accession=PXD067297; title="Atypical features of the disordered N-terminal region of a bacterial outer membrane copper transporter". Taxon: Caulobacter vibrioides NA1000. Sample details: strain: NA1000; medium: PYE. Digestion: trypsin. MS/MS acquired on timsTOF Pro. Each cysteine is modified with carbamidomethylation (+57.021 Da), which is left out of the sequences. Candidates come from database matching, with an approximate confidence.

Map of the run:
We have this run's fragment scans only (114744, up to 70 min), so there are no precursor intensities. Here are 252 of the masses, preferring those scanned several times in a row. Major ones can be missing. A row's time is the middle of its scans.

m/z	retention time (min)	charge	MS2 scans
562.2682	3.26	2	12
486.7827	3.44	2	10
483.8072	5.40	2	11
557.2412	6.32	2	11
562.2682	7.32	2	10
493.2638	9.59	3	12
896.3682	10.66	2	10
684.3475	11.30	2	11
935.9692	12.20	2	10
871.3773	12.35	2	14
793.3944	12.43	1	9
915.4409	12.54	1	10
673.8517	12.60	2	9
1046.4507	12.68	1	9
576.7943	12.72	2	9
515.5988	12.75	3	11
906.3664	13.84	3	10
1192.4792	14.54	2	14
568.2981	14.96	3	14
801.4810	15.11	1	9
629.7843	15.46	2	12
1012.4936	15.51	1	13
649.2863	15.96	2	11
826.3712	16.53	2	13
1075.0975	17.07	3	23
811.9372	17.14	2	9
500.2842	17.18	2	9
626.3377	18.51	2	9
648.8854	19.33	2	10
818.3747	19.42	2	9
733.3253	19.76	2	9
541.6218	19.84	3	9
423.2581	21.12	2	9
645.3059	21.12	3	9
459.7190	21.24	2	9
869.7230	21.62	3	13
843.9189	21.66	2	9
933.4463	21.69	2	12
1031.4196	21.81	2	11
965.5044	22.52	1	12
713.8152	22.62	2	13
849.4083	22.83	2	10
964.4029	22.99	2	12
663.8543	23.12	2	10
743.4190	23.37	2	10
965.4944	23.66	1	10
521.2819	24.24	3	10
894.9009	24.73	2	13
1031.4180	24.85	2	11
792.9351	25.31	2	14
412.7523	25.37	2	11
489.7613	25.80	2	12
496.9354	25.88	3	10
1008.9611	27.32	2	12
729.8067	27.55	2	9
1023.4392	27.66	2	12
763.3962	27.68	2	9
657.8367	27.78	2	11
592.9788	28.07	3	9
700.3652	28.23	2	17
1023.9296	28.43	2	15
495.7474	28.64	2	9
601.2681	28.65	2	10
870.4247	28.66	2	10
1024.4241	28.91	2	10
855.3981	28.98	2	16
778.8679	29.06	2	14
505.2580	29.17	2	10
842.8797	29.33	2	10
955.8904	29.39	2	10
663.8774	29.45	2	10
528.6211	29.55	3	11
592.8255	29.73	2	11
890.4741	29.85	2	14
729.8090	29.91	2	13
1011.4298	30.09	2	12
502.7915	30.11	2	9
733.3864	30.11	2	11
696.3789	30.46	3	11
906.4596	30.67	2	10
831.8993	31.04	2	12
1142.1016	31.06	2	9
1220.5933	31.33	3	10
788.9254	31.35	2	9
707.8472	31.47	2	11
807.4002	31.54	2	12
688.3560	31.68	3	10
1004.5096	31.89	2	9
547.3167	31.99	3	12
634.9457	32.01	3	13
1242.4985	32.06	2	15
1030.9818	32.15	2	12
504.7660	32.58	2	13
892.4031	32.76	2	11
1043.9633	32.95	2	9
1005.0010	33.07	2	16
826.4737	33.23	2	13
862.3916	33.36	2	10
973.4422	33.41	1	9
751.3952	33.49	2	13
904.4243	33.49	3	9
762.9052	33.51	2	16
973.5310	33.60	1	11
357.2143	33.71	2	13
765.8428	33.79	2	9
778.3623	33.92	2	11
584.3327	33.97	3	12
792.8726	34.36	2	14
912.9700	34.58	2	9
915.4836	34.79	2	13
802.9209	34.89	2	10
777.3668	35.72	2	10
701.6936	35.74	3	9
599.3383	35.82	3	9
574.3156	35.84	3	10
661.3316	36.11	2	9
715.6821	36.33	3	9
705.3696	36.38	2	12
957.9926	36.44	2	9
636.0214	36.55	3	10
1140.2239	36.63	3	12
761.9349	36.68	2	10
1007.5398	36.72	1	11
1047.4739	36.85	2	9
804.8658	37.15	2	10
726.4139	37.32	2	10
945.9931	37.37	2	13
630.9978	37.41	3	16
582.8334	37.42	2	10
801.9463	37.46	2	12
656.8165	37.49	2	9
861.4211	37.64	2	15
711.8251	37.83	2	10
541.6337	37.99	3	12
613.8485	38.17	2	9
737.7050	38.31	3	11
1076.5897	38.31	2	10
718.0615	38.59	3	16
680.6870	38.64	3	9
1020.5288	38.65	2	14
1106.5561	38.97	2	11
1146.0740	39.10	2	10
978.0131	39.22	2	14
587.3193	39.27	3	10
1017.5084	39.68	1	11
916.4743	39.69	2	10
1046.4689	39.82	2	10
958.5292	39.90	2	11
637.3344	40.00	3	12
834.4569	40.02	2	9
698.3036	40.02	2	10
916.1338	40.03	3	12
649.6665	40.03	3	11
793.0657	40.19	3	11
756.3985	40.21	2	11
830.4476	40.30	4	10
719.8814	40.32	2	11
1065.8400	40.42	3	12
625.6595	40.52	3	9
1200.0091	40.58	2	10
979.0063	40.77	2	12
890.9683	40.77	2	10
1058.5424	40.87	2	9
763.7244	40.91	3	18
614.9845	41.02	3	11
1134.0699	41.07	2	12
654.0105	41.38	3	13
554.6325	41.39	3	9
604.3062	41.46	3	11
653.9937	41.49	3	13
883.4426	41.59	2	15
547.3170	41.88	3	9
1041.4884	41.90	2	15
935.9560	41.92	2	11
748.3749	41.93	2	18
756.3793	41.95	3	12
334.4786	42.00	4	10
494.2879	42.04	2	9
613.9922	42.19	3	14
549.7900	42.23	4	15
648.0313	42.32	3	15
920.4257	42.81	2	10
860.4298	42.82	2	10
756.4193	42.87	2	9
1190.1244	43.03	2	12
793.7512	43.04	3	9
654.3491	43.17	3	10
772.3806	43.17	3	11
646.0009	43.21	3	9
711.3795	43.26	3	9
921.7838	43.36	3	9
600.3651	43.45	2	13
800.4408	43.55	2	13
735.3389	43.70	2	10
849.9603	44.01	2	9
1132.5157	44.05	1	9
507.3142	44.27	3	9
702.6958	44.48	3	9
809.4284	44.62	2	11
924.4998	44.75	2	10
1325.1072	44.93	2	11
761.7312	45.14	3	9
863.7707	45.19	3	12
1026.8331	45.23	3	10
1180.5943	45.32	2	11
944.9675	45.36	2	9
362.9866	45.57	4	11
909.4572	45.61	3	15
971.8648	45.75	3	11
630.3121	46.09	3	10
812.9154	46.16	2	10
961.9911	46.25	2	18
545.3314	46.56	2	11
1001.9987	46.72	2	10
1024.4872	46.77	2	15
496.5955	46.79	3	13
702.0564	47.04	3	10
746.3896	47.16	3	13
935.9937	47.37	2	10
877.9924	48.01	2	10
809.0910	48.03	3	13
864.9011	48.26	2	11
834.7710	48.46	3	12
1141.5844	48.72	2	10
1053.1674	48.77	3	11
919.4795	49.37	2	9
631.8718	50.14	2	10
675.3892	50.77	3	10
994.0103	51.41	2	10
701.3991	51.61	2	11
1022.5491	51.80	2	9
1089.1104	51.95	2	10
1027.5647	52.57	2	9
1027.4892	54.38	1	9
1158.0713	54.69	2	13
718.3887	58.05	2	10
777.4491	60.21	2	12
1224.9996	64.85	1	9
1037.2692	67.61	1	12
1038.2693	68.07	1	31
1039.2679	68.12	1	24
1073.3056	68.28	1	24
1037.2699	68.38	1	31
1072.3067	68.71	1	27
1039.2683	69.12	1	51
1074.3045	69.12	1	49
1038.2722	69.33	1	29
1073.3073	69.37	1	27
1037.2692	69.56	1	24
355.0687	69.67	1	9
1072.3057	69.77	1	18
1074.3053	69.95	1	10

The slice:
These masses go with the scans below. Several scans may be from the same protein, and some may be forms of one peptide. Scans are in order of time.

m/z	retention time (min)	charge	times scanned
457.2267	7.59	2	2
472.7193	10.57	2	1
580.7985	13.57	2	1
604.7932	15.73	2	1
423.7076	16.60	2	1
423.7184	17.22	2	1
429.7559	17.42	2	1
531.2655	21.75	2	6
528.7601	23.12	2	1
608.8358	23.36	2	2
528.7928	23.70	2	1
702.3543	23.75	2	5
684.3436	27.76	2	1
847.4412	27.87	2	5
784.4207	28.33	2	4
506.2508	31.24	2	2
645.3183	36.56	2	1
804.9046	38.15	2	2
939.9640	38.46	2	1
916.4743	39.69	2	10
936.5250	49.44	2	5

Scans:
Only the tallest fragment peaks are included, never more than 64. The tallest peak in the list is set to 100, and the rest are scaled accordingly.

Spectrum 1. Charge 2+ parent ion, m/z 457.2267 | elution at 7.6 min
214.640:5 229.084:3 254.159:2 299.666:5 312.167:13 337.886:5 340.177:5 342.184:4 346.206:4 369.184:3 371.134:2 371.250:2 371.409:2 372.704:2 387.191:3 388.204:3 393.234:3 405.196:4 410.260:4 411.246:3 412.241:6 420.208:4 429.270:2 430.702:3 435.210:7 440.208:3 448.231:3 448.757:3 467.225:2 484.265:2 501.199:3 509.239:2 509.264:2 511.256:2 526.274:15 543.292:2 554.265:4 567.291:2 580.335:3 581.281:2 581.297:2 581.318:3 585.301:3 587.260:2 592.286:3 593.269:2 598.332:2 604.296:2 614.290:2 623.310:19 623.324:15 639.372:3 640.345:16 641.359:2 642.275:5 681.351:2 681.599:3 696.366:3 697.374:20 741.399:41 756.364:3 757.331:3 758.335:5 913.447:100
Possible identities:
* GDTPDRPR, probability 98%
Peak annotations:
214.640 5 ?
229.084 3 ?
254.159 2 y2-H2O
299.666 5 ?
312.167 13 y5-NH3(2+)
337.886 5 ?
340.177 5 ?
342.184 4 ?
346.206 4 ?
369.184 3 ?
371.134 2 ?
371.250 2 ?
371.409 2 ?
372.704 2 ?
387.191 3 ?
388.204 3 ?
393.234 3 ?
405.196 4 ?
410.260 4 y3-H2O
411.246 3 y3-NH3
412.241 6 ?
420.208 4 y7-NH3(2+)
429.270 2 ?
430.702 3 ?
435.210 7 ?
440.208 3 ?
448.231 3 precursor-H2O(2+)
448.757 3 ?
467.225 2 ?
484.265 2 ?
501.199 3 ?
509.239 2 ?
509.264 2 ?
511.256 2 ?
526.274 15 y4-NH3
543.292 2 y4
554.265 4 ?
567.291 2 ?
580.335 3 ?
581.281 2 ?
581.297 2 ?
581.318 3 ?
585.301 3 ?
587.260 2 ?
592.286 3 ?
593.269 2 ?
598.332 2 ?
604.296 2 ?
614.290 2 a6
623.310 19 ?
623.324 15 y5-NH3
639.372 3 ?
640.345 16 y5
641.359 2 ?
642.275 5 b6
681.351 2 ?
681.599 3 ?
696.366 3 ?
697.374 20 ?
741.399 41 y6
756.364 3 ?
757.331 3 ?
758.335 5 ?
913.447 100 precursor

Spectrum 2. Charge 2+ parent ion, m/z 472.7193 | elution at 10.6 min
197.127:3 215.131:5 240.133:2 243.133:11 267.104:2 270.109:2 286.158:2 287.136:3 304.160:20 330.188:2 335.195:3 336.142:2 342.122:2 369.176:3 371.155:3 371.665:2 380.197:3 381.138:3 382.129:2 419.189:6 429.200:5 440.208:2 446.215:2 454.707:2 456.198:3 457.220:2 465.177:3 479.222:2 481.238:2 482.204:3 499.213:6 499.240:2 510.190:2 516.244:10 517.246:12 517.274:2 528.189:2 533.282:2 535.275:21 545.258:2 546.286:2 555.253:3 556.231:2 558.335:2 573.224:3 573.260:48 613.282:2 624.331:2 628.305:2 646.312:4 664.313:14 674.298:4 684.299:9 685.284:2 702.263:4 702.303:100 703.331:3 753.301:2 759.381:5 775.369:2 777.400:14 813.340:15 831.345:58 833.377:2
Possible identities:
* IEEGPDER, probability 99%
Peak annotations:
197.127 3 ?
215.131 5 ?
240.133 2 ?
243.133 11 b2
267.104 2 ?
270.109 2 internal-GPD
286.158 2 ?
287.136 3 y5(2+)
304.160 20 y2
330.188 2 ?
335.195 3 ?
336.142 2 ?
342.122 2 ?
369.176 3 ?
371.155 3 ?
371.665 2 ?
380.197 3 ?
381.138 3 ?
382.129 2 ?
419.189 6 y3
429.200 5 b4
440.208 2 ?
446.215 2 ?
454.707 2 ?
456.198 3 ?
457.220 2 ?
465.177 3 ?
479.222 2 ?
481.238 2 ?
482.204 3 ?
499.213 6 y4-NH3
499.240 2 ?
510.190 2 ?
516.244 10 y4
517.246 12 ?
517.274 2 ?
528.189 2 ?
533.282 2 ?
535.275 21 ?
545.258 2 ?
546.286 2 ?
555.253 3 y5-H2O
556.231 2 y5-NH3
558.335 2 ?
573.224 3 ?
573.260 48 y5
613.282 2 ?
624.331 2 ?
628.305 2 ?
646.312 4 ?
664.313 14 ?
674.298 4 ?
684.299 9 y6-H2O
685.284 2 y6-NH3
702.263 4 ?
702.303 100 y6
703.331 3 ?
753.301 2 ?
759.381 5 ?
775.369 2 ?
777.400 14 ?
813.340 15 y7-H2O
831.345 58 y7
833.377 2 ?

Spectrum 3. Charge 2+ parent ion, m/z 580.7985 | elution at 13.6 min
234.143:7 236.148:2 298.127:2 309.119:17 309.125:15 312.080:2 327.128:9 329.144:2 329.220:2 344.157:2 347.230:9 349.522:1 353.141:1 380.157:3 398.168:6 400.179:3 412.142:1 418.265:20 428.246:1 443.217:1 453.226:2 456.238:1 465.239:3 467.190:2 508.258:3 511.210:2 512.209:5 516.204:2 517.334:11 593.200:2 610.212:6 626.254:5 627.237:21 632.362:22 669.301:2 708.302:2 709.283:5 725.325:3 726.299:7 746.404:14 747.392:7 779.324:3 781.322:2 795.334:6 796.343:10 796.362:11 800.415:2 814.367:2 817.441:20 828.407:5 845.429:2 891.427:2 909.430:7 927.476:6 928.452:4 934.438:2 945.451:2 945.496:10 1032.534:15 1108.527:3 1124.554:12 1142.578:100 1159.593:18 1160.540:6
Possible identities:
* QSQANDVAISK, probability 99%
Peak annotations:
234.143 7 y2
236.148 2 ?
298.127 2 ?
309.119 17 ?
309.125 15 ?
312.080 2 ?
327.128 9 b3-NH3
329.144 2 internal-NDV
329.220 2 y3-H2O
344.157 2 b3
347.230 9 y3
349.522 1 ?
353.141 1 ?
380.157 3 ?
398.168 6 b4-NH3
400.179 3 ?
412.142 1 ?
418.265 20 y4
428.246 1 ?
443.217 1 ?
453.226 2 ?
456.238 1 ?
465.239 3 ?
467.190 2 ?
508.258 3 y10-NH3(2+)
511.210 2 ?
512.209 5 b5-NH3
516.204 2 ?
517.334 11 y5
593.200 2 ?
610.212 6 ?
626.254 5 b6-H2O
627.237 21 b6-NH3
632.362 22 y6
669.301 2 ?
708.302 2 ?
709.283 5 ?
725.325 3 b7-H2O
726.299 7 b7-NH3
746.404 14 y7
747.392 7 ?
779.324 3 ?
781.322 2 ?
795.334 6 ?
796.343 10 ?
796.362 11 b8-H2O
800.415 2 y8-NH3
814.367 2 b8
817.441 20 y8
828.407 5 ?
845.429 2 ?
891.427 2 ?
909.430 7 b9-H2O
927.476 6 y9-H2O
928.452 4 ?
934.438 2 ?
945.451 2 ?
945.496 10 y9
1032.534 15 y10
1108.527 3 ?
1124.554 12 ?
1142.578 100 ?
1159.593 18 ?
1160.540 6 ?

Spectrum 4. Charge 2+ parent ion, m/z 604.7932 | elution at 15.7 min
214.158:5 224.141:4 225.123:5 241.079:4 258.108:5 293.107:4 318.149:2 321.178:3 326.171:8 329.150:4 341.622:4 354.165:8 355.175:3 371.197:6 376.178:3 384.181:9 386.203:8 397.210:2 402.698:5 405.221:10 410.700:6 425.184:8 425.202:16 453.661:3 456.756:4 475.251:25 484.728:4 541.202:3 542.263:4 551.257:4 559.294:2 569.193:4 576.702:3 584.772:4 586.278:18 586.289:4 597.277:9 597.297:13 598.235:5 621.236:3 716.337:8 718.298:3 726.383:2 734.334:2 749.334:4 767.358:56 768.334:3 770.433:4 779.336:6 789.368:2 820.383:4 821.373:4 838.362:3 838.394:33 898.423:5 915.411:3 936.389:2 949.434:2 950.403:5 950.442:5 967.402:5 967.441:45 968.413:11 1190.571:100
Possible identities:
* QIEAYEAQEK, probability 90%
Peak annotations:
214.158 5 a2
224.141 4 b2-H2O
225.123 5 b2-NH3
241.079 4 ?
258.108 5 internal-QE
293.107 4 ?
318.149 2 ?
321.178 3 ?
326.171 8 ?
329.150 4 ?
341.622 4 ?
354.165 8 b3-NH3
355.175 3 ?
371.197 6 ?
376.178 3 ?
384.181 9 y6(2+)
386.203 8 y3-H2O
397.210 2 ?
402.698 5 ?
405.221 10 ?
410.700 6 y7-H2O(2+)
425.184 8 ?
425.202 16 b4-NH3
453.661 3 ?
456.756 4 ?
475.251 25 y4
484.728 4 ?
541.202 3 ?
542.263 4 ?
551.257 4 ?
559.294 2 ?
569.193 4 ?
576.702 3 ?
584.772 4 ?
586.278 18 y5-H2O
586.289 4 ?
597.277 9 ?
597.297 13 ?
598.235 5 ?
621.236 3 ?
716.337 8 ?
718.298 3 ?
726.383 2 ?
734.334 2 b6
749.334 4 ?
767.358 56 y6
768.334 3 ?
770.433 4 ?
779.336 6 ?
789.368 2 ?
820.383 4 y7-H2O
821.373 4 y7-NH3
838.362 3 ?
838.394 33 y7
898.423 5 ?
915.411 3 ?
936.389 2 ?
949.434 2 y8-H2O
950.403 5 y8-NH3
950.442 5 ?
967.402 5 ?
967.441 45 y8
968.413 11 ?
1190.571 100 ?

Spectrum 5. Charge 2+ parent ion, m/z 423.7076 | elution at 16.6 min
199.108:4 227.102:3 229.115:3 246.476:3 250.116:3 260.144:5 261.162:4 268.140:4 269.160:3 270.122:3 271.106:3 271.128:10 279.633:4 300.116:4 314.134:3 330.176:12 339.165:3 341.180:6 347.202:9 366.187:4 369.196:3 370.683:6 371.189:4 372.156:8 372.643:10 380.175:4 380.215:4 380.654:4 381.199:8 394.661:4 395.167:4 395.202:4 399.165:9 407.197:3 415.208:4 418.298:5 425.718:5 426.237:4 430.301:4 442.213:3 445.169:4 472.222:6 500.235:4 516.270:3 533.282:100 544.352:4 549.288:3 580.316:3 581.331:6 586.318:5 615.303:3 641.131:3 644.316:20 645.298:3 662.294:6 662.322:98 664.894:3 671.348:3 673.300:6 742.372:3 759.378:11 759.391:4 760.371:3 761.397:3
Possible identities:
* SPEWTAR, probability 98%
Peak annotations:
199.108 4 internal-PE-CO
227.102 3 internal-PE
229.115 3 ?
246.476 3 ?
250.116 3 ?
260.144 5 ?
261.162 4 ?
268.140 4 ?
269.160 3 ?
270.122 3 ?
271.106 3 ?
271.128 10 ?
279.633 4 ?
300.116 4 ?
314.134 3 b3
330.176 12 y3-NH3
339.165 3 ?
341.180 6 ?
347.202 9 y3
366.187 4 ?
369.196 3 ?
370.683 6 ?
371.189 4 y6-H2O(2+)
372.156 8 ?
372.643 10 ?
380.175 4 ?
380.215 4 ?
380.654 4 ?
381.199 8 ?
394.661 4 ?
395.167 4 ?
395.202 4 ?
399.165 9 ?
407.197 3 ?
415.208 4 ?
418.298 5 ?
425.718 5 ?
426.237 4 ?
430.301 4 ?
442.213 3 ?
445.169 4 ?
472.222 6 ?
500.235 4 ?
516.270 3 ?
533.282 100 y4
544.352 4 ?
549.288 3 ?
580.316 3 ?
581.331 6 ?
586.318 5 ?
615.303 3 ?
641.131 3 ?
644.316 20 y5-H2O
645.298 3 y5-NH3
662.294 6 ?
662.322 98 y5
664.894 3 ?
671.348 3 ?
673.300 6 ?
742.372 3 ?
759.378 11 y6
759.391 4 ?
760.371 3 ?
761.397 3 ?

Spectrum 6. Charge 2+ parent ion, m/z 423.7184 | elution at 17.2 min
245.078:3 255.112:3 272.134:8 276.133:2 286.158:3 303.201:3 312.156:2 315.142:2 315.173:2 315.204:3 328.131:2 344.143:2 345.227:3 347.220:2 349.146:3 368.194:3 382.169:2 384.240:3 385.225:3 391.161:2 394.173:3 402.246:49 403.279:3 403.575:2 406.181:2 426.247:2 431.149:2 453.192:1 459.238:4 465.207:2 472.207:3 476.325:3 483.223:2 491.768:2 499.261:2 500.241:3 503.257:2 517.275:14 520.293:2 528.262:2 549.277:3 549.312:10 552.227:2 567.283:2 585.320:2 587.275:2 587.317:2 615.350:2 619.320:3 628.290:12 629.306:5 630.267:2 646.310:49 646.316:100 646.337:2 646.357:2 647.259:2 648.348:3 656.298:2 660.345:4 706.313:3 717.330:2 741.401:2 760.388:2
Possible identities:
* SIEDLNR, probability 50%
Peak annotations:
245.078 3 internal-ED
255.112 3 ?
272.134 8 y2-NH3
276.133 2 ?
286.158 3 ?
303.201 3 ?
312.156 2 b3-H2O
315.142 2 y5-NH3(2+)
315.173 2 ?
315.204 3 ?
328.131 2 ?
344.143 2 ?
345.227 3 ?
347.220 2 ?
349.146 3 ?
368.194 3 ?
382.169 2 ?
384.240 3 ?
385.225 3 y3-NH3
391.161 2 ?
394.173 3 ?
402.246 49 y3
403.279 3 ?
403.575 2 ?
406.181 2 ?
426.247 2 ?
431.149 2 ?
453.192 1 ?
459.238 4 ?
465.207 2 ?
472.207 3 internal-EDLN
476.325 3 ?
483.223 2 ?
491.768 2 ?
499.261 2 y4-H2O
500.241 3 y4-NH3
503.257 2 ?
517.275 14 y4
520.293 2 ?
528.262 2 ?
549.277 3 ?
549.312 10 ?
552.227 2 ?
567.283 2 ?
585.320 2 ?
587.275 2 ?
587.317 2 ?
615.350 2 ?
619.320 3 ?
628.290 12 ?
629.306 5 ?
630.267 2 ?
646.310 49 ?
646.316 100 y5
646.337 2 ?
646.357 2 ?
647.259 2 ?
648.348 3 ?
656.298 2 ?
660.345 4 ?
706.313 3 ?
717.330 2 ?
741.401 2 y6-H2O
760.388 2 ?

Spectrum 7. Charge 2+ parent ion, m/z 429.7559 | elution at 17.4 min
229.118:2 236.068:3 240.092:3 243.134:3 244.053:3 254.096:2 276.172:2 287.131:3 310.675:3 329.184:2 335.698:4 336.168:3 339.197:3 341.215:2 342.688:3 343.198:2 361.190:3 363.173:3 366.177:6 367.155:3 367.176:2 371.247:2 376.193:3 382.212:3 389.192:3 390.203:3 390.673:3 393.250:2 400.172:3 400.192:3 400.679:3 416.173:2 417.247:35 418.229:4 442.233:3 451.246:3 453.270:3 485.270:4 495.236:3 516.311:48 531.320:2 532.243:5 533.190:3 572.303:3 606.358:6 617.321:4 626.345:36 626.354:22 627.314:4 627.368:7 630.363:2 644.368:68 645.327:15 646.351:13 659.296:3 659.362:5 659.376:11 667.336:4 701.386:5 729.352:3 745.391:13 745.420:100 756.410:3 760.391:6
Possible identities:
* ITQVIER, probability 90%
Peak annotations:
229.118 2 ?
236.068 3 ?
240.092 3 ?
243.134 3 internal-IE
244.053 3 ?
254.096 2 ?
276.172 2 ?
287.131 3 y2-NH3
310.675 3 ?
329.184 2 internal-TQV
335.698 4 ?
336.168 3 ?
339.197 3 ?
341.215 2 ?
342.688 3 ?
343.198 2 b3
361.190 3 ?
363.173 3 ?
366.177 6 ?
367.155 3 ?
367.176 2 ?
371.247 2 ?
376.193 3 ?
382.212 3 ?
389.192 3 ?
390.203 3 ?
390.673 3 ?
393.250 2 ?
400.172 3 ?
400.192 3 ?
400.679 3 ?
416.173 2 ?
417.247 35 y3
418.229 4 ?
442.233 3 ?
451.246 3 ?
453.270 3 ?
485.270 4 ?
495.236 3 ?
516.311 48 y4
531.320 2 ?
532.243 5 ?
533.190 3 ?
572.303 3 ?
606.358 6 ?
617.321 4 ?
626.345 36 ?
626.354 22 y5-H2O
627.314 4 ?
627.368 7 ?
630.363 2 ?
644.368 68 y5
645.327 15 ?
646.351 13 ?
659.296 3 ?
659.362 5 ?
659.376 11 ?
667.336 4 ?
701.386 5 ?
729.352 3 ?
745.391 13 ?
745.420 100 y6
756.410 3 ?
760.391 6 ?

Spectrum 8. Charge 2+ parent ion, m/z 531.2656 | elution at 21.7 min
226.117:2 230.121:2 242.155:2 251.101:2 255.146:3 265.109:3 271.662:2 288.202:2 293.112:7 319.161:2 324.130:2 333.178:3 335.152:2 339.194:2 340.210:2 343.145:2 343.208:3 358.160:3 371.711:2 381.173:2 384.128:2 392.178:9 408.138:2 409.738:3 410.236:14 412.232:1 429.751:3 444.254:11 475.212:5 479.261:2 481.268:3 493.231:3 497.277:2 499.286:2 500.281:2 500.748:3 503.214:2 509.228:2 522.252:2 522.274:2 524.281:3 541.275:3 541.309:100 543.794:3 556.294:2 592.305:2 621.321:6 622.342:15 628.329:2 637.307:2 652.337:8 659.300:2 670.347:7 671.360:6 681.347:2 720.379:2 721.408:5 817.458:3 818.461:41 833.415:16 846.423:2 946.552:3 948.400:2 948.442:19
Possible identities:
* LDYEPTAPR, probability 99%
Peak annotations:
226.117 2 ?
230.121 2 ?
242.155 2 ?
251.101 2 ?
255.146 3 y2-NH3
265.109 3 ?
271.662 2 ?
288.202 2 ?
293.112 7 internal-YE
319.161 2 ?
324.130 2 ?
333.178 3 ?
335.152 2 ?
339.194 2 ?
340.210 2 ?
343.145 2 ?
343.208 3 y3
358.160 3 ?
371.711 2 ?
381.173 2 ?
384.128 2 ?
392.178 9 b3
408.138 2 internal-DYE
409.738 3 ?
410.236 14 ?
412.232 1 ?
429.751 3 ?
444.254 11 y4
475.212 5 ?
479.261 2 ?
481.268 3 ?
493.231 3 ?
497.277 2 ?
499.286 2 ?
500.281 2 ?
500.748 3 ?
503.214 2 b4-H2O
509.228 2 ?
522.252 2 precursor-H2O(2+)
522.274 2 ?
524.281 3 y5-NH3
541.275 3 ?
541.309 100 y5
543.794 3 ?
556.294 2 ?
592.305 2 ?
621.321 6 ?
622.342 15 ?
628.329 2 ?
637.307 2 ?
652.337 8 y6-H2O
659.300 2 ?
670.347 7 y6
671.360 6 ?
681.347 2 ?
720.379 2 ?
721.408 5 ?
817.458 3 ?
818.461 41 ?
833.415 16 y7
846.423 2 ?
946.552 3 ?
948.400 2 ?
948.442 19 y8

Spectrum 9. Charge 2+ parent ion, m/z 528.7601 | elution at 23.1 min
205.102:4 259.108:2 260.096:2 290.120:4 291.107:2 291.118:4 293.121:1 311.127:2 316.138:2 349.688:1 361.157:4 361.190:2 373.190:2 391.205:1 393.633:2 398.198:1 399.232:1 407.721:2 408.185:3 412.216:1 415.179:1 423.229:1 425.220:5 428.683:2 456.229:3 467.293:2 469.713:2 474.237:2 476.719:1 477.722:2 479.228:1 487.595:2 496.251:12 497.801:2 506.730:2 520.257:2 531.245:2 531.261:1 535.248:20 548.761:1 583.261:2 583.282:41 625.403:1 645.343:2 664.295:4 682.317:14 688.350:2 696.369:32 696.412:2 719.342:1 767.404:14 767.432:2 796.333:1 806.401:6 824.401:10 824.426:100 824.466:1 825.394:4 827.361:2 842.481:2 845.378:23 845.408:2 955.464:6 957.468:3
Possible identities:
* TMGALSASYR, probability 99%
Peak annotations:
205.102 4 a2
259.108 2 ?
260.096 2 ?
290.120 4 b3
291.107 2 ?
291.118 4 ?
293.121 1 ?
311.127 2 ?
316.138 2 ?
349.688 1 ?
361.157 4 b4
361.190 2 ?
373.190 2 internal-MGAL
391.205 1 ?
393.633 2 ?
398.198 1 ?
399.232 1 ?
407.721 2 ?
408.185 3 y3-NH3
412.216 1 ?
415.179 1 ?
423.229 1 ?
425.220 5 y3
428.683 2 ?
456.229 3 b5-H2O
467.293 2 ?
469.713 2 ?
474.237 2 b5
476.719 1 ?
477.722 2 ?
479.228 1 y4-NH3
487.595 2 ?
496.251 12 y4
497.801 2 ?
506.730 2 ?
520.257 2 ?
531.245 2 ?
531.261 1 ?
535.248 20 ?
548.761 1 ?
583.261 2 ?
583.282 41 y5
625.403 1 ?
645.343 2 ?
664.295 4 ?
682.317 14 ?
688.350 2 ?
696.369 32 y6
696.412 2 ?
719.342 1 b8
767.404 14 y7
767.432 2 ?
796.333 1 ?
806.401 6 ?
824.401 10 ?
824.426 100 y8
824.466 1 ?
825.394 4 ?
827.361 2 ?
842.481 2 ?
845.378 23 ?
845.408 2 ?
955.464 6 y9
957.468 3 ?

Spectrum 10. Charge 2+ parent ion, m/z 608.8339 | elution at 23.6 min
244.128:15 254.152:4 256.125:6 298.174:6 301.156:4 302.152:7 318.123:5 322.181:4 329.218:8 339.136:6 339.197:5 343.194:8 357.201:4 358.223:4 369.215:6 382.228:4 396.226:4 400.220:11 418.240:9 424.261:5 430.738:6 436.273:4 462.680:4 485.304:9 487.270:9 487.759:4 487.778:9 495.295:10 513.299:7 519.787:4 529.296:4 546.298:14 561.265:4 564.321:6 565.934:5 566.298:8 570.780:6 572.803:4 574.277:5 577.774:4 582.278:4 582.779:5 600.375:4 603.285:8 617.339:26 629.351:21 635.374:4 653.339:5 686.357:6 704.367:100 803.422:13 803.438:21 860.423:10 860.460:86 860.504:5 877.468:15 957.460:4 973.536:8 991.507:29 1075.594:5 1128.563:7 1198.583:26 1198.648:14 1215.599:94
Possible identities:
* AATLGVSAQSVGR, probability 99%
Peak annotations:
244.128 15 b3
254.152 4 ?
256.125 6 ?
298.174 6 ?
301.156 4 ?
302.152 7 ?
318.123 5 ?
322.181 4 ?
329.218 8 ?
339.136 6 ?
339.197 5 b4-H2O
343.194 8 internal-ATLG
357.201 4 ?
358.223 4 ?
369.215 6 ?
382.228 4 ?
396.226 4 b5-H2O
400.220 11 ?
418.240 9 y4
424.261 5 ?
430.738 6 y9(2+)
436.273 4 ?
462.680 4 ?
485.304 9 a6
487.270 9 y10(2+)
487.759 4 ?
487.778 9 ?
495.295 10 b6-H2O
513.299 7 b6
519.787 4 ?
529.296 4 y11-NH3(2+)
546.298 14 y5
561.265 4 ?
564.321 6 y12-H2O(2+)
565.934 5 ?
566.298 8 ?
570.780 6 ?
572.803 4 ?
574.277 5 ?
577.774 4 ?
582.278 4 ?
582.779 5 ?
600.375 4 ?
603.285 8 ?
617.339 26 y6
629.351 21 ?
635.374 4 ?
653.339 5 ?
686.357 6 y7-H2O
704.367 100 y7
803.422 13 ?
803.438 21 y8
860.423 10 ?
860.460 86 y9
860.504 5 ?
877.468 15 ?
957.460 4 ?
973.536 8 y10
991.507 29 ?
1075.594 5 ?
1128.563 7 ?
1198.583 26 ?
1198.648 14 ?
1215.599 94 ?
Likely interfering peptide: SHNTFGHLFR, charge 2, m/z 608.30; its peaks: 629.351 y5 | 877.468 y7 | 991.507 y8 | 1128.563 y9

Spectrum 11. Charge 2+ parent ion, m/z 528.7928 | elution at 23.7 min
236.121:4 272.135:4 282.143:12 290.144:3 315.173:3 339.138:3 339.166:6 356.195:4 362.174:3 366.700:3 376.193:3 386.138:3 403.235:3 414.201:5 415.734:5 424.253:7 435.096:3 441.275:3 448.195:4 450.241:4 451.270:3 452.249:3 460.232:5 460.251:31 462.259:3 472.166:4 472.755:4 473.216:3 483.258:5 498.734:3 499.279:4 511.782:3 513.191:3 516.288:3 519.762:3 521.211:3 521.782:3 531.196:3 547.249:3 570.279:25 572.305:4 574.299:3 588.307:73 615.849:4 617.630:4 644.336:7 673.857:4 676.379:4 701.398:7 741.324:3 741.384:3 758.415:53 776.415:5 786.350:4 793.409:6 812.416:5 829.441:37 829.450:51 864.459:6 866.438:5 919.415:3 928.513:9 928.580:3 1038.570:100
Possible identities:
* QVAGIQGIDR, probability 99%
Peak annotations:
236.121 4 ?
272.135 4 y2-H2O
282.143 12 b3-NH3
290.144 3 y2
315.173 3 ?
339.138 3 ?
339.166 6 b4-NH3
356.195 4 b4
362.174 3 ?
366.700 3 ?
376.193 3 ?
386.138 3 ?
403.235 3 y3
414.201 5 internal-QGID
415.734 5 ?
424.253 7 ?
435.096 3 ?
441.275 3 ?
448.195 4 ?
450.241 4 ?
451.270 3 b5-H2O
452.249 3 b5-NH3
460.232 5 ?
460.251 31 y4
462.259 3 ?
472.166 4 ?
472.755 4 ?
473.216 3 ?
483.258 5 ?
498.734 3 ?
499.279 4 ?
511.782 3 ?
513.191 3 ?
516.288 3 ?
519.762 3 ?
521.211 3 ?
521.782 3 ?
531.196 3 ?
547.249 3 ?
570.279 25 ?
572.305 4 ?
574.299 3 ?
588.307 73 y5
615.849 4 ?
617.630 4 ?
644.336 7 ?
673.857 4 ?
676.379 4 ?
701.398 7 y6
741.324 3 ?
741.384 3 y7-NH3
758.415 53 y7
776.415 5 ?
786.350 4 ?
793.409 6 ?
812.416 5 y8-NH3
829.441 37 ?
829.450 51 y8
864.459 6 b9-H2O
866.438 5 ?
919.415 3 ?
928.513 9 y9
928.580 3 ?
1038.570 100 ?

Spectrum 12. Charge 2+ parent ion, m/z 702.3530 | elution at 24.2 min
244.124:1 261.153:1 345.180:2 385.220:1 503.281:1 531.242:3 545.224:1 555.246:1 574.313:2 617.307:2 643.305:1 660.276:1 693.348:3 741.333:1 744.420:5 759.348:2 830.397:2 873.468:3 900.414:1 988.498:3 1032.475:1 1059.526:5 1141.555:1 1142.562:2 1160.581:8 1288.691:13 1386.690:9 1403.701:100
Possible identities:
* DKTADEVAAELNK, probability 99%
Peak annotations:
244.124 1 ?
261.153 1 y2
345.180 2 b3
385.220 1 ?
503.281 1 y4
531.242 3 b5
545.224 1 ?
555.246 1 ?
574.313 2 y5
617.307 2 ?
643.305 1 ?
660.276 1 b6
693.348 3 precursor-H2O(2+)
741.333 1 b7-H2O
744.420 5 y7
759.348 2 b7
830.397 2 b8
873.468 3 y8
900.414 1 ?
988.498 3 y9
1032.475 1 ?
1059.526 5 y10
1141.555 1 ?
1142.562 2 y11-H2O
1160.581 8 y11
1288.691 13 y12
1386.690 9 ?
1403.701 100 precursor

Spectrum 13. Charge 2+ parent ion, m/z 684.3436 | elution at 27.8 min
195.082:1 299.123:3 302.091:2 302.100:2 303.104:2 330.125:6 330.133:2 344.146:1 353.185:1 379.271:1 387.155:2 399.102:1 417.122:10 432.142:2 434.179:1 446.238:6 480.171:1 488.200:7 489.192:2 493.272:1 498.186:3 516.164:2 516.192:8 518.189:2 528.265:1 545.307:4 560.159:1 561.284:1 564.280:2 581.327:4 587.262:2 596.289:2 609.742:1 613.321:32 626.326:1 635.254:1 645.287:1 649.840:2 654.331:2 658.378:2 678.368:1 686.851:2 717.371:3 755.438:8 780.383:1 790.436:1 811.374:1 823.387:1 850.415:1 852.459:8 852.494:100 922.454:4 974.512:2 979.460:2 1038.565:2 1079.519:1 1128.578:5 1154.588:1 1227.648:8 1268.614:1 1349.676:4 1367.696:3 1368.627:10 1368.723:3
Possible identities:
* VDDGEPPLVAAER, probability 99%
Peak annotations:
195.082 1 ?
299.123 3 ?
302.091 2 ?
302.100 2 internal-DGE
303.104 2 ?
330.125 6 ?
330.133 2 b3
344.146 1 ?
353.185 1 ?
379.271 1 ?
387.155 2 b4
399.102 1 ?
417.122 10 ?
432.142 2 ?
434.179 1 ?
446.238 6 y4
480.171 1 ?
488.200 7 a5
489.192 2 ?
493.272 1 ?
498.186 3 b5-H2O
516.164 2 ?
516.192 8 b5
518.189 2 ?
528.265 1 ?
545.307 4 y5
560.159 1 ?
561.284 1 ?
564.280 2 ?
581.327 4 ?
587.262 2 ?
596.289 2 ?
609.742 1 ?
613.321 32 ?
626.326 1 ?
635.254 1 ?
645.287 1 ?
649.840 2 ?
654.331 2 ?
658.378 2 y6
678.368 1 ?
686.851 2 ?
717.371 3 ?
755.438 8 y7
780.383 1 ?
790.436 1 ?
811.374 1 ?
823.387 1 b8
850.415 1 ?
852.459 8 ?
852.494 100 y8
922.454 4 b9
974.512 2 ?
979.460 2 ?
1038.565 2 y10
1079.519 1 ?
1128.578 5 ?
1154.588 1 ?
1227.648 8 ?
1268.614 1 y12
1349.676 4 ?
1367.696 3 ?
1368.627 10 ?
1368.723 3 ?

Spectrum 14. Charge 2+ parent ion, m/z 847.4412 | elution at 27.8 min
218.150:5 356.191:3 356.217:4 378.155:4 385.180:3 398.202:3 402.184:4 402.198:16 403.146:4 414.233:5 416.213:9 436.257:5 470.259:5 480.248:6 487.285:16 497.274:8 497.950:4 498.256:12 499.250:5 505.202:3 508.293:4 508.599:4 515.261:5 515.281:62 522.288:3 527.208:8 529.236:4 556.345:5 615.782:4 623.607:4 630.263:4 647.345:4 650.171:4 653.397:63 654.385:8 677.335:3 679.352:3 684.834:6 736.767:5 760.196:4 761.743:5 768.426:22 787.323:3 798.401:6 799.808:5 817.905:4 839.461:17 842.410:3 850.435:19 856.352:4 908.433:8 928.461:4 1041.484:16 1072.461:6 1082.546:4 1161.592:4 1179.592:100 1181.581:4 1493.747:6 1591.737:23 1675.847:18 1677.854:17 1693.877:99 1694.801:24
Possible identities:
* VTSNLPDQADPPQIAK, probability 99%
Peak annotations:
218.150 5 y2
356.191 3 ?
356.217 4 ?
378.155 4 ?
385.180 3 ?
398.202 3 ?
402.184 4 ?
402.198 16 b4
403.146 4 ?
414.233 5 ?
416.213 9 internal-TSNL
436.257 5 internal-PPQI
470.259 5 ?
480.248 6 ?
487.285 16 a5
497.274 8 b5-H2O
497.950 4 ?
498.256 12 b5-NH3
499.250 5 ?
505.202 3 ?
508.293 4 ?
508.599 4 ?
515.261 5 ?
515.281 62 b5
522.288 3 ?
527.208 8 internal-PDQAD
529.236 4 ?
556.345 5 y5
615.782 4 ?
623.607 4 ?
630.263 4 ?
647.345 4 ?
650.171 4 ?
653.397 63 y6
654.385 8 ?
677.335 3 ?
679.352 3 ?
684.834 6 ?
736.767 5 ?
760.196 4 ?
761.743 5 ?
768.426 22 y7
787.323 3 ?
798.401 6 ?
799.808 5 ?
817.905 4 ?
839.461 17 y8
842.410 3 ?
850.435 19 ?
856.352 4 ?
908.433 8 ?
928.461 4 ?
1041.484 16 b10
1072.461 6 ?
1082.546 4 y10
1161.592 4 y11-H2O
1179.592 100 y11
1181.581 4 ?
1493.747 6 y14
1591.737 23 ?
1675.847 18 ?
1677.854 17 ?
1693.877 99 precursor
1694.801 24 ?

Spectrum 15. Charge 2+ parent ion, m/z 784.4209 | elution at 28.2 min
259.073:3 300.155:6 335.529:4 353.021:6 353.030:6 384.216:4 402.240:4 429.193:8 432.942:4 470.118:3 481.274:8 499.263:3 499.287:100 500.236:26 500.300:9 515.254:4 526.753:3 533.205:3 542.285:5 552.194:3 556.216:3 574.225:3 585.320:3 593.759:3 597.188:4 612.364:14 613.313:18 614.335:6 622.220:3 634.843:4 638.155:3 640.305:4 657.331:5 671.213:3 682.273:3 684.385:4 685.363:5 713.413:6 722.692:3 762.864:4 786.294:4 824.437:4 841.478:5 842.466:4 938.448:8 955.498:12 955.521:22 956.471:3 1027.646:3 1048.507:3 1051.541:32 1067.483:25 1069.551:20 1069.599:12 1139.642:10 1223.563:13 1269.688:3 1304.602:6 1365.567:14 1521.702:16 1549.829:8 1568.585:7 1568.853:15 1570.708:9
Possible identities:
* AEVEAINQTLPPGTK, probability 99%
Peak annotations:
259.073 3 ?
300.155 6 b3
335.529 4 ?
353.021 6 ?
353.030 6 ?
384.216 4 ?
402.240 4 y4
429.193 8 b4
432.942 4 ?
470.118 3 ?
481.274 8 y5-H2O
499.263 3 ?
499.287 100 y5
500.236 26 b5
500.300 9 ?
515.254 4 ?
526.753 3 ?
533.205 3 ?
542.285 5 ?
552.194 3 ?
556.216 3 ?
574.225 3 ?
585.320 3 a6
593.759 3 ?
597.188 4 ?
612.364 14 y6
613.313 18 b6
614.335 6 ?
622.220 3 ?
634.843 4 y12(2+)
638.155 3 ?
640.305 4 ?
657.331 5 ?
671.213 3 ?
682.273 3 ?
684.385 4 y13(2+)
685.363 5 ?
713.413 6 y7
722.692 3 ?
762.864 4 ?
786.294 4 ?
824.437 4 y8-NH3
841.478 5 y8
842.466 4 ?
938.448 8 b9-H2O
955.498 12 ?
955.521 22 y9
956.471 3 b9
1027.646 3 ?
1048.507 3 ?
1051.541 32 b10-H2O
1067.483 25 ?
1069.551 20 b10
1069.599 12 ?
1139.642 10 y11
1223.563 13 ?
1269.688 3 ?
1304.602 6 ?
1365.567 14 ?
1521.702 16 ?
1549.829 8 ?
1568.585 7 ?
1568.853 15 ?
1570.708 9 ?

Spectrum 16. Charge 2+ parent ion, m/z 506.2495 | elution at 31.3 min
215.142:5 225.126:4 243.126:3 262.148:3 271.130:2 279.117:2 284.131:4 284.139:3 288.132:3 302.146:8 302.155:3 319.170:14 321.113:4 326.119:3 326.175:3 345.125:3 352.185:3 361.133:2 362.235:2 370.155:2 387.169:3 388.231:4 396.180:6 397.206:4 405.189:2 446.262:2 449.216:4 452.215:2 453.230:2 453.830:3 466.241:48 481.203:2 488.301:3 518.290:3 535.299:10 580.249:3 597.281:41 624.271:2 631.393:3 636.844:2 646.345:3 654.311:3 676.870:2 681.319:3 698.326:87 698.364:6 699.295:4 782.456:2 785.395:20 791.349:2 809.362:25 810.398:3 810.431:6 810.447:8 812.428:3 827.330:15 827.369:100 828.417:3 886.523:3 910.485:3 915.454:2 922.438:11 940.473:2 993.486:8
Possible identities:
* ALETMFGSR, probability 99%
Peak annotations:
215.142 5 ?
225.126 4 ?
243.126 3 ?
262.148 3 y2
271.130 2 ?
279.117 2 internal-MF
284.131 4 ?
284.139 3 ?
288.132 3 ?
302.146 8 y3-NH3
302.155 3 ?
319.170 14 y3
321.113 4 ?
326.119 3 ?
326.175 3 ?
345.125 3 ?
352.185 3 ?
361.133 2 ?
362.235 2 ?
370.155 2 ?
387.169 3 ?
388.231 4 ?
396.180 6 ?
397.206 4 b4-H2O
405.189 2 y7-H2O(2+)
446.262 2 ?
449.216 4 y4-NH3
452.215 2 ?
453.230 2 ?
453.830 3 ?
466.241 48 y4
481.203 2 ?
488.301 3 ?
518.290 3 ?
535.299 10 ?
580.249 3 y5-NH3
597.281 41 y5
624.271 2 ?
631.393 3 ?
636.844 2 ?
646.345 3 ?
654.311 3 ?
676.870 2 ?
681.319 3 ?
698.326 87 y6
698.364 6 ?
699.295 4 ?
782.456 2 ?
785.395 20 ?
791.349 2 ?
809.362 25 y7-H2O
810.398 3 ?
810.431 6 ?
810.447 8 ?
812.428 3 ?
827.330 15 ?
827.369 100 y7
828.417 3 ?
886.523 3 ?
910.485 3 ?
915.454 2 ?
922.438 11 y8-H2O
940.473 2 y8
993.486 8 ?

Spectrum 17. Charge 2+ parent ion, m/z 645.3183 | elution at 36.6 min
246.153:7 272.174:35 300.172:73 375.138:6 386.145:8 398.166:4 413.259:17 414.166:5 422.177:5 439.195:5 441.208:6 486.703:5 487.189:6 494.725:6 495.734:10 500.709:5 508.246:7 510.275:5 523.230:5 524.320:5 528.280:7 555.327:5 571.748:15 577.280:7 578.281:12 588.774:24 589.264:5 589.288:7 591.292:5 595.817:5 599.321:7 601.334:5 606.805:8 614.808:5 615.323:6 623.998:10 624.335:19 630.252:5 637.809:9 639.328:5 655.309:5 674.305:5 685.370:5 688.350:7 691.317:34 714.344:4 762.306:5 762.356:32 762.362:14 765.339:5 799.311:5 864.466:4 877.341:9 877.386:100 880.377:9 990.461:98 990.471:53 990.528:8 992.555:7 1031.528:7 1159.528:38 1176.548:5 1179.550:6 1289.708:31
Possible identities:
* IWLDANEMAAR, probability 99%
Peak annotations:
246.153 7 y2
272.174 35 a2
300.172 73 b2
375.138 6 ?
386.145 8 ?
398.166 4 ?
413.259 17 b3
414.166 5 ?
422.177 5 ?
439.195 5 y8(2+)
441.208 6 ?
486.703 5 ?
487.189 6 ?
494.725 6 ?
495.734 10 y9(2+)
500.709 5 ?
508.246 7 ?
510.275 5 b4-H2O
523.230 5 ?
524.320 5 ?
528.280 7 b4
555.327 5 ?
571.748 15 ?
577.280 7 y5
578.281 12 ?
588.774 24 y10(2+)
589.264 5 ?
589.288 7 ?
591.292 5 ?
595.817 5 ?
599.321 7 b5
601.334 5 ?
606.805 8 ?
614.808 5 ?
615.323 6 ?
623.998 10 ?
624.335 19 ?
630.252 5 ?
637.809 9 ?
639.328 5 ?
655.309 5 ?
674.305 5 y6-NH3
685.370 5 ?
688.350 7 ?
691.317 34 y6
714.344 4 ?
762.306 5 ?
762.356 32 y7
762.362 14 ?
765.339 5 ?
799.311 5 ?
864.466 4 ?
877.341 9 ?
877.386 100 y8
880.377 9 ?
990.461 98 ?
990.471 53 y9
990.528 8 ?
992.555 7 ?
1031.528 7 ?
1159.528 38 y10-NH3
1176.548 5 y10
1179.550 6 ?
1289.708 31 ?

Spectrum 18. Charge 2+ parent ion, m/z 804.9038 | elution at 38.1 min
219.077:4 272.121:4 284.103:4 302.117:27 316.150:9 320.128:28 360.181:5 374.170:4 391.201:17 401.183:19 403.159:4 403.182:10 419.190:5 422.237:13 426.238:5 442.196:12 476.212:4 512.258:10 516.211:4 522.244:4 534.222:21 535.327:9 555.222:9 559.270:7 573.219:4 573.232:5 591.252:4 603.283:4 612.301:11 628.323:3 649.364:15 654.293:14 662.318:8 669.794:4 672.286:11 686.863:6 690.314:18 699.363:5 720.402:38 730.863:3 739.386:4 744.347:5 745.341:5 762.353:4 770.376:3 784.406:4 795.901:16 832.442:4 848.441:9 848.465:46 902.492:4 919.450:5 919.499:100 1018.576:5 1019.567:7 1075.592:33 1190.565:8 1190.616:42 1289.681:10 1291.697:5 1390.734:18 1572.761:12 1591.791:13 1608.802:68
Possible identities:
* MSTVDGVAQANLFGAK, probability 99%
Peak annotations:
219.077 4 b2
272.121 4 ?
284.103 4 ?
302.117 27 b3-H2O
316.150 9 internal-TVD
320.128 28 b3
360.181 5 ?
374.170 4 ?
391.201 17 a4
401.183 19 b4-H2O
403.159 4 ?
403.182 10 internal-STVD
419.190 5 b4
422.237 13 y4
426.238 5 ?
442.196 12 ?
476.212 4 ?
512.258 10 ?
516.211 4 b5-H2O
522.244 4 ?
534.222 21 b5
535.327 9 y5
555.222 9 ?
559.270 7 ?
573.219 4 ?
573.232 5 b6-H2O
591.252 4 b6
603.283 4 ?
612.301 11 ?
628.323 3 ?
649.364 15 y6
654.293 14 ?
662.318 8 a7
669.794 4 ?
672.286 11 ?
686.863 6 y14-H2O(2+)
690.314 18 b7
699.363 5 ?
720.402 38 y7
730.863 3 y15-NH3(2+)
739.386 4 y15(2+)
744.347 5 ?
745.341 5 ?
762.353 4 ?
770.376 3 ?
784.406 4 ?
795.901 16 precursor-H2O(2+)
832.442 4 ?
848.441 9 ?
848.465 46 y8
902.492 4 ?
919.450 5 ?
919.499 100 y9
1018.576 5 y10
1019.567 7 ?
1075.592 33 y11
1190.565 8 ?
1190.616 42 y12
1289.681 10 y13
1291.697 5 ?
1390.734 18 y14
1572.761 12 ?
1591.791 13 ?
1608.802 68 precursor

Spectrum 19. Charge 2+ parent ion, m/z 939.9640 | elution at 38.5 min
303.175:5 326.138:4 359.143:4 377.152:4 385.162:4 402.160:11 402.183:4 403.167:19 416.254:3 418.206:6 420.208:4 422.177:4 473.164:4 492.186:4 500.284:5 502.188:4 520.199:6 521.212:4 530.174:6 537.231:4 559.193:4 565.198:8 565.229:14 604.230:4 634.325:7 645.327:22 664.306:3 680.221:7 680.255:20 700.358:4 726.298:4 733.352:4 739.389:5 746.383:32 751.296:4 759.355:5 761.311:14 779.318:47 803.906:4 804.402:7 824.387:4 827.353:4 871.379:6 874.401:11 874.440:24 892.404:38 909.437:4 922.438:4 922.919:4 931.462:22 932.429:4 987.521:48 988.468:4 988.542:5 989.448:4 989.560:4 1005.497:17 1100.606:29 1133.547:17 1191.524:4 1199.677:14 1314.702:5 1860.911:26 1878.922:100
Possible identities:
* SGQEYDVILQTNLDQR, probability 99%
Peak annotations:
303.175 5 y2
326.138 4 ?
359.143 4 ?
377.152 4 ?
385.162 4 ?
402.160 11 b4
402.183 4 ?
403.167 19 ?
416.254 3 ?
418.206 6 y3
420.208 4 ?
422.177 4 ?
473.164 4 ?
492.186 4 ?
500.284 5 ?
502.188 4 ?
520.199 6 ?
521.212 4 ?
530.174 6 ?
537.231 4 a5
559.193 4 ?
565.198 8 ?
565.229 14 b5
604.230 4 ?
634.325 7 ?
645.327 22 y5
664.306 3 ?
680.221 7 ?
680.255 20 b6
700.358 4 ?
726.298 4 ?
733.352 4 ?
739.389 5 y12(2+)
746.383 32 y6
751.296 4 ?
759.355 5 ?
761.311 14 b7-H2O
779.318 47 b7
803.906 4 y13(2+)
804.402 7 y13(2+)+i
824.387 4 ?
827.353 4 ?
871.379 6 ?
874.401 11 b8-H2O
874.440 24 y7
892.404 38 b8
909.437 4 ?
922.438 4 ?
922.919 4 ?
931.462 22 precursor-NH3(2+)
932.429 4 ?
987.521 48 y8
988.468 4 b9-NH3
988.542 5 ?
989.448 4 ?
989.560 4 ?
1005.497 17 b9
1100.606 29 y9
1133.547 17 b10
1191.524 4 ?
1199.677 14 y10
1314.702 5 y11
1860.911 26 ?
1878.922 100 precursor

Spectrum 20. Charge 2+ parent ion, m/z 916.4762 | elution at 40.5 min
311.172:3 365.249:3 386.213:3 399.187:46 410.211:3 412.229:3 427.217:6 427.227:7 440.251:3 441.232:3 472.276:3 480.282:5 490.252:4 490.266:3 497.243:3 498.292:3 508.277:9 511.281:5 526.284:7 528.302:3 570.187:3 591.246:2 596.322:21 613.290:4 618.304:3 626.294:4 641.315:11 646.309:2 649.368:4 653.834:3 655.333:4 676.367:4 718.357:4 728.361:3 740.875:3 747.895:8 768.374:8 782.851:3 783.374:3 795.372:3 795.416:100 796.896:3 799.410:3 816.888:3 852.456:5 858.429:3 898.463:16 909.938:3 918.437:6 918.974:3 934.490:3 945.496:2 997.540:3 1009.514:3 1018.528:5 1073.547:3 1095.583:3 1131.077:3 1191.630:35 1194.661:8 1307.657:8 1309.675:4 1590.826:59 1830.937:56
Possible identities:
* ELPSVDPPVVSVSTSYR, probability 99%
Peak annotations:
311.172 3 ?
365.249 3 ?
386.213 3 ?
399.187 46 internal-PSVD
410.211 3 ?
412.229 3 ?
427.217 6 b4
427.227 7 ?
440.251 3 ?
441.232 3 ?
472.276 3 ?
480.282 5 internal-PPVVS
490.252 4 ?
490.266 3 y9-H2O(2+)
497.243 3 ?
498.292 3 a5
508.277 9 b5-H2O
511.281 5 ?
526.284 7 b5
528.302 3 ?
570.187 3 ?
591.246 2 ?
596.322 21 y11(2+)
613.290 4 y5
618.304 3 ?
626.294 4 ?
641.315 11 b6
646.309 2 ?
649.368 4 ?
653.834 3 y12(2+)
655.333 4 ?
676.367 4 ?
718.357 4 ?
728.361 3 ?
740.875 3 ?
747.895 8 ?
768.374 8 ?
782.851 3 ?
783.374 3 ?
795.372 3 ?
795.416 100 y15(2+)
796.896 3 ?
799.410 3 y7
816.888 3 ?
852.456 5 ?
858.429 3 ?
898.463 16 y8
909.938 3 ?
918.437 6 ?
918.974 3 ?
934.490 3 b9
945.496 2 ?
997.540 3 y9
1009.514 3 ?
1018.528 5 ?
1073.547 3 ?
1095.583 3 ?
1131.077 3 ?
1191.630 35 y11
1194.661 8 ?
1307.657 8 ?
1309.675 4 ?
1590.826 59 ?
1830.937 56 ?

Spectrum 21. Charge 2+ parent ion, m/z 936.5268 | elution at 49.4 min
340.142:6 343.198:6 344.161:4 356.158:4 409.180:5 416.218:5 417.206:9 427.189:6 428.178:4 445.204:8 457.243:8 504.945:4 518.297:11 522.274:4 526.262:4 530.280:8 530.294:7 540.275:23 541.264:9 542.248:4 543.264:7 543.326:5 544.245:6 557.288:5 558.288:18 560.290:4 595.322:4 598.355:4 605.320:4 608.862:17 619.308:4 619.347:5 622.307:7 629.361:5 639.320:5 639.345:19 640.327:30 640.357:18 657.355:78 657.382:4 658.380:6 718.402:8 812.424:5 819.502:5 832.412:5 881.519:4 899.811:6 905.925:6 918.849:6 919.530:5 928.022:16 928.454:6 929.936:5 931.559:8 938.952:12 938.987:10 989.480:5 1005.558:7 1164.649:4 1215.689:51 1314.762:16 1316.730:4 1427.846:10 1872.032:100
Possible identities:
* TNTGAIVPLSTVVTTELR, probability 90%
Peak annotations:
340.142 6 ?
343.198 6 internal-TGAI
344.161 4 ?
356.158 4 b4-H2O
409.180 5 ?
416.218 5 ?
417.206 9 a5
427.189 6 b5-H2O
428.178 4 b5-NH3
445.204 8 b5
457.243 8 ?
504.945 4 ?
518.297 11 y4
522.274 4 ?
526.262 4 ?
530.280 8 ?
530.294 7 a6
540.275 23 b6-H2O
541.264 9 b6-NH3
542.248 4 ?
543.264 7 ?
543.326 5 ?
544.245 6 ?
557.288 5 ?
558.288 18 b6
560.290 4 ?
595.322 4 ?
598.355 4 ?
605.320 4 ?
608.862 17 ?
619.308 4 ?
619.347 5 y5
622.307 7 ?
629.361 5 a7
639.320 5 ?
639.345 19 b7-H2O
640.327 30 b7-NH3
640.357 18 ?
657.355 78 b7
657.382 4 ?
658.380 6 ?
718.402 8 y6
812.424 5 ?
819.502 5 ?
832.412 5 ?
881.519 4 ?
899.811 6 ?
905.925 6 ?
918.849 6 ?
919.530 5 ?
928.022 16 ?
928.454 6 ?
929.936 5 ?
931.559 8 ?
938.952 12 ?
938.987 10 ?
989.480 5 ?
1005.558 7 y9
1164.649 4 ?
1215.689 51 y11
1314.762 16 y12
1316.730 4 ?
1427.846 10 y13
1872.032 100 precursor

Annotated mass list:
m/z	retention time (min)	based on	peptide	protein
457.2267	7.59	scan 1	GDTPDRPR	acrB3
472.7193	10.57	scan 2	IEEGPDER	acrB3
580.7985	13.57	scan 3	QSQANDVAISK	acrB3
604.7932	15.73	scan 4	QIEAYEAQEK	acrB3
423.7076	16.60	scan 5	SPEWTAR	acrB3
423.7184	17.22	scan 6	SIEDLNR (uncertain)	acrB3, if the peptide is right
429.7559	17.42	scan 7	ITQVIER	acrB3
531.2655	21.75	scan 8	LDYEPTAPR	acrB3
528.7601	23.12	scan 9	TMGALSASYR	acrB3
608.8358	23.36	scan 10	AATLGVSAQSVGR	acrB3
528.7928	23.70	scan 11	QVAGIQGIDR	acrB3
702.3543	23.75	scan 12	DKTADEVAAELNK	acrB3
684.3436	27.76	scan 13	VDDGEPPLVAAER	acrB3
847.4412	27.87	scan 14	VTSNLPDQADPPQIAK	acrB3
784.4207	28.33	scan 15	AEVEAINQTLPPGTK	acrB3
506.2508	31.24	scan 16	ALETMFGSR	acrB3
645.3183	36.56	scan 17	IWLDANEMAAR	acrB3
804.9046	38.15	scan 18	MSTVDGVAQANLFGAK	acrB3
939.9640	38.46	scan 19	SGQEYDVILQTNLDQR	acrB3
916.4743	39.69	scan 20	ELPSVDPPVVSVSTSYR	acrB3
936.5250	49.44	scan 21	TNTGAIVPLSTVVTTELR	acrB3

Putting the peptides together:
- Scans 1, 2, 3, 4, 5, 7, 8, 9, 10, 11, 12, 13, 14, 15, 16, 17, 18, 19, 20 and 21: 20 peptides of Cation/multidrug efflux pump, AcrB family (acrB3, A0A0H3C7I8). These scans cover residues 35-51, 62-78, 114-129, 164-179, 185-195, 262-269, 288-298, 302-316, 414-426, 506-515, 627-639, 705-713, 723-744, 752-767, 780-805 and 1022-1038 of its 1047 residues. Scan 6 may belong here too.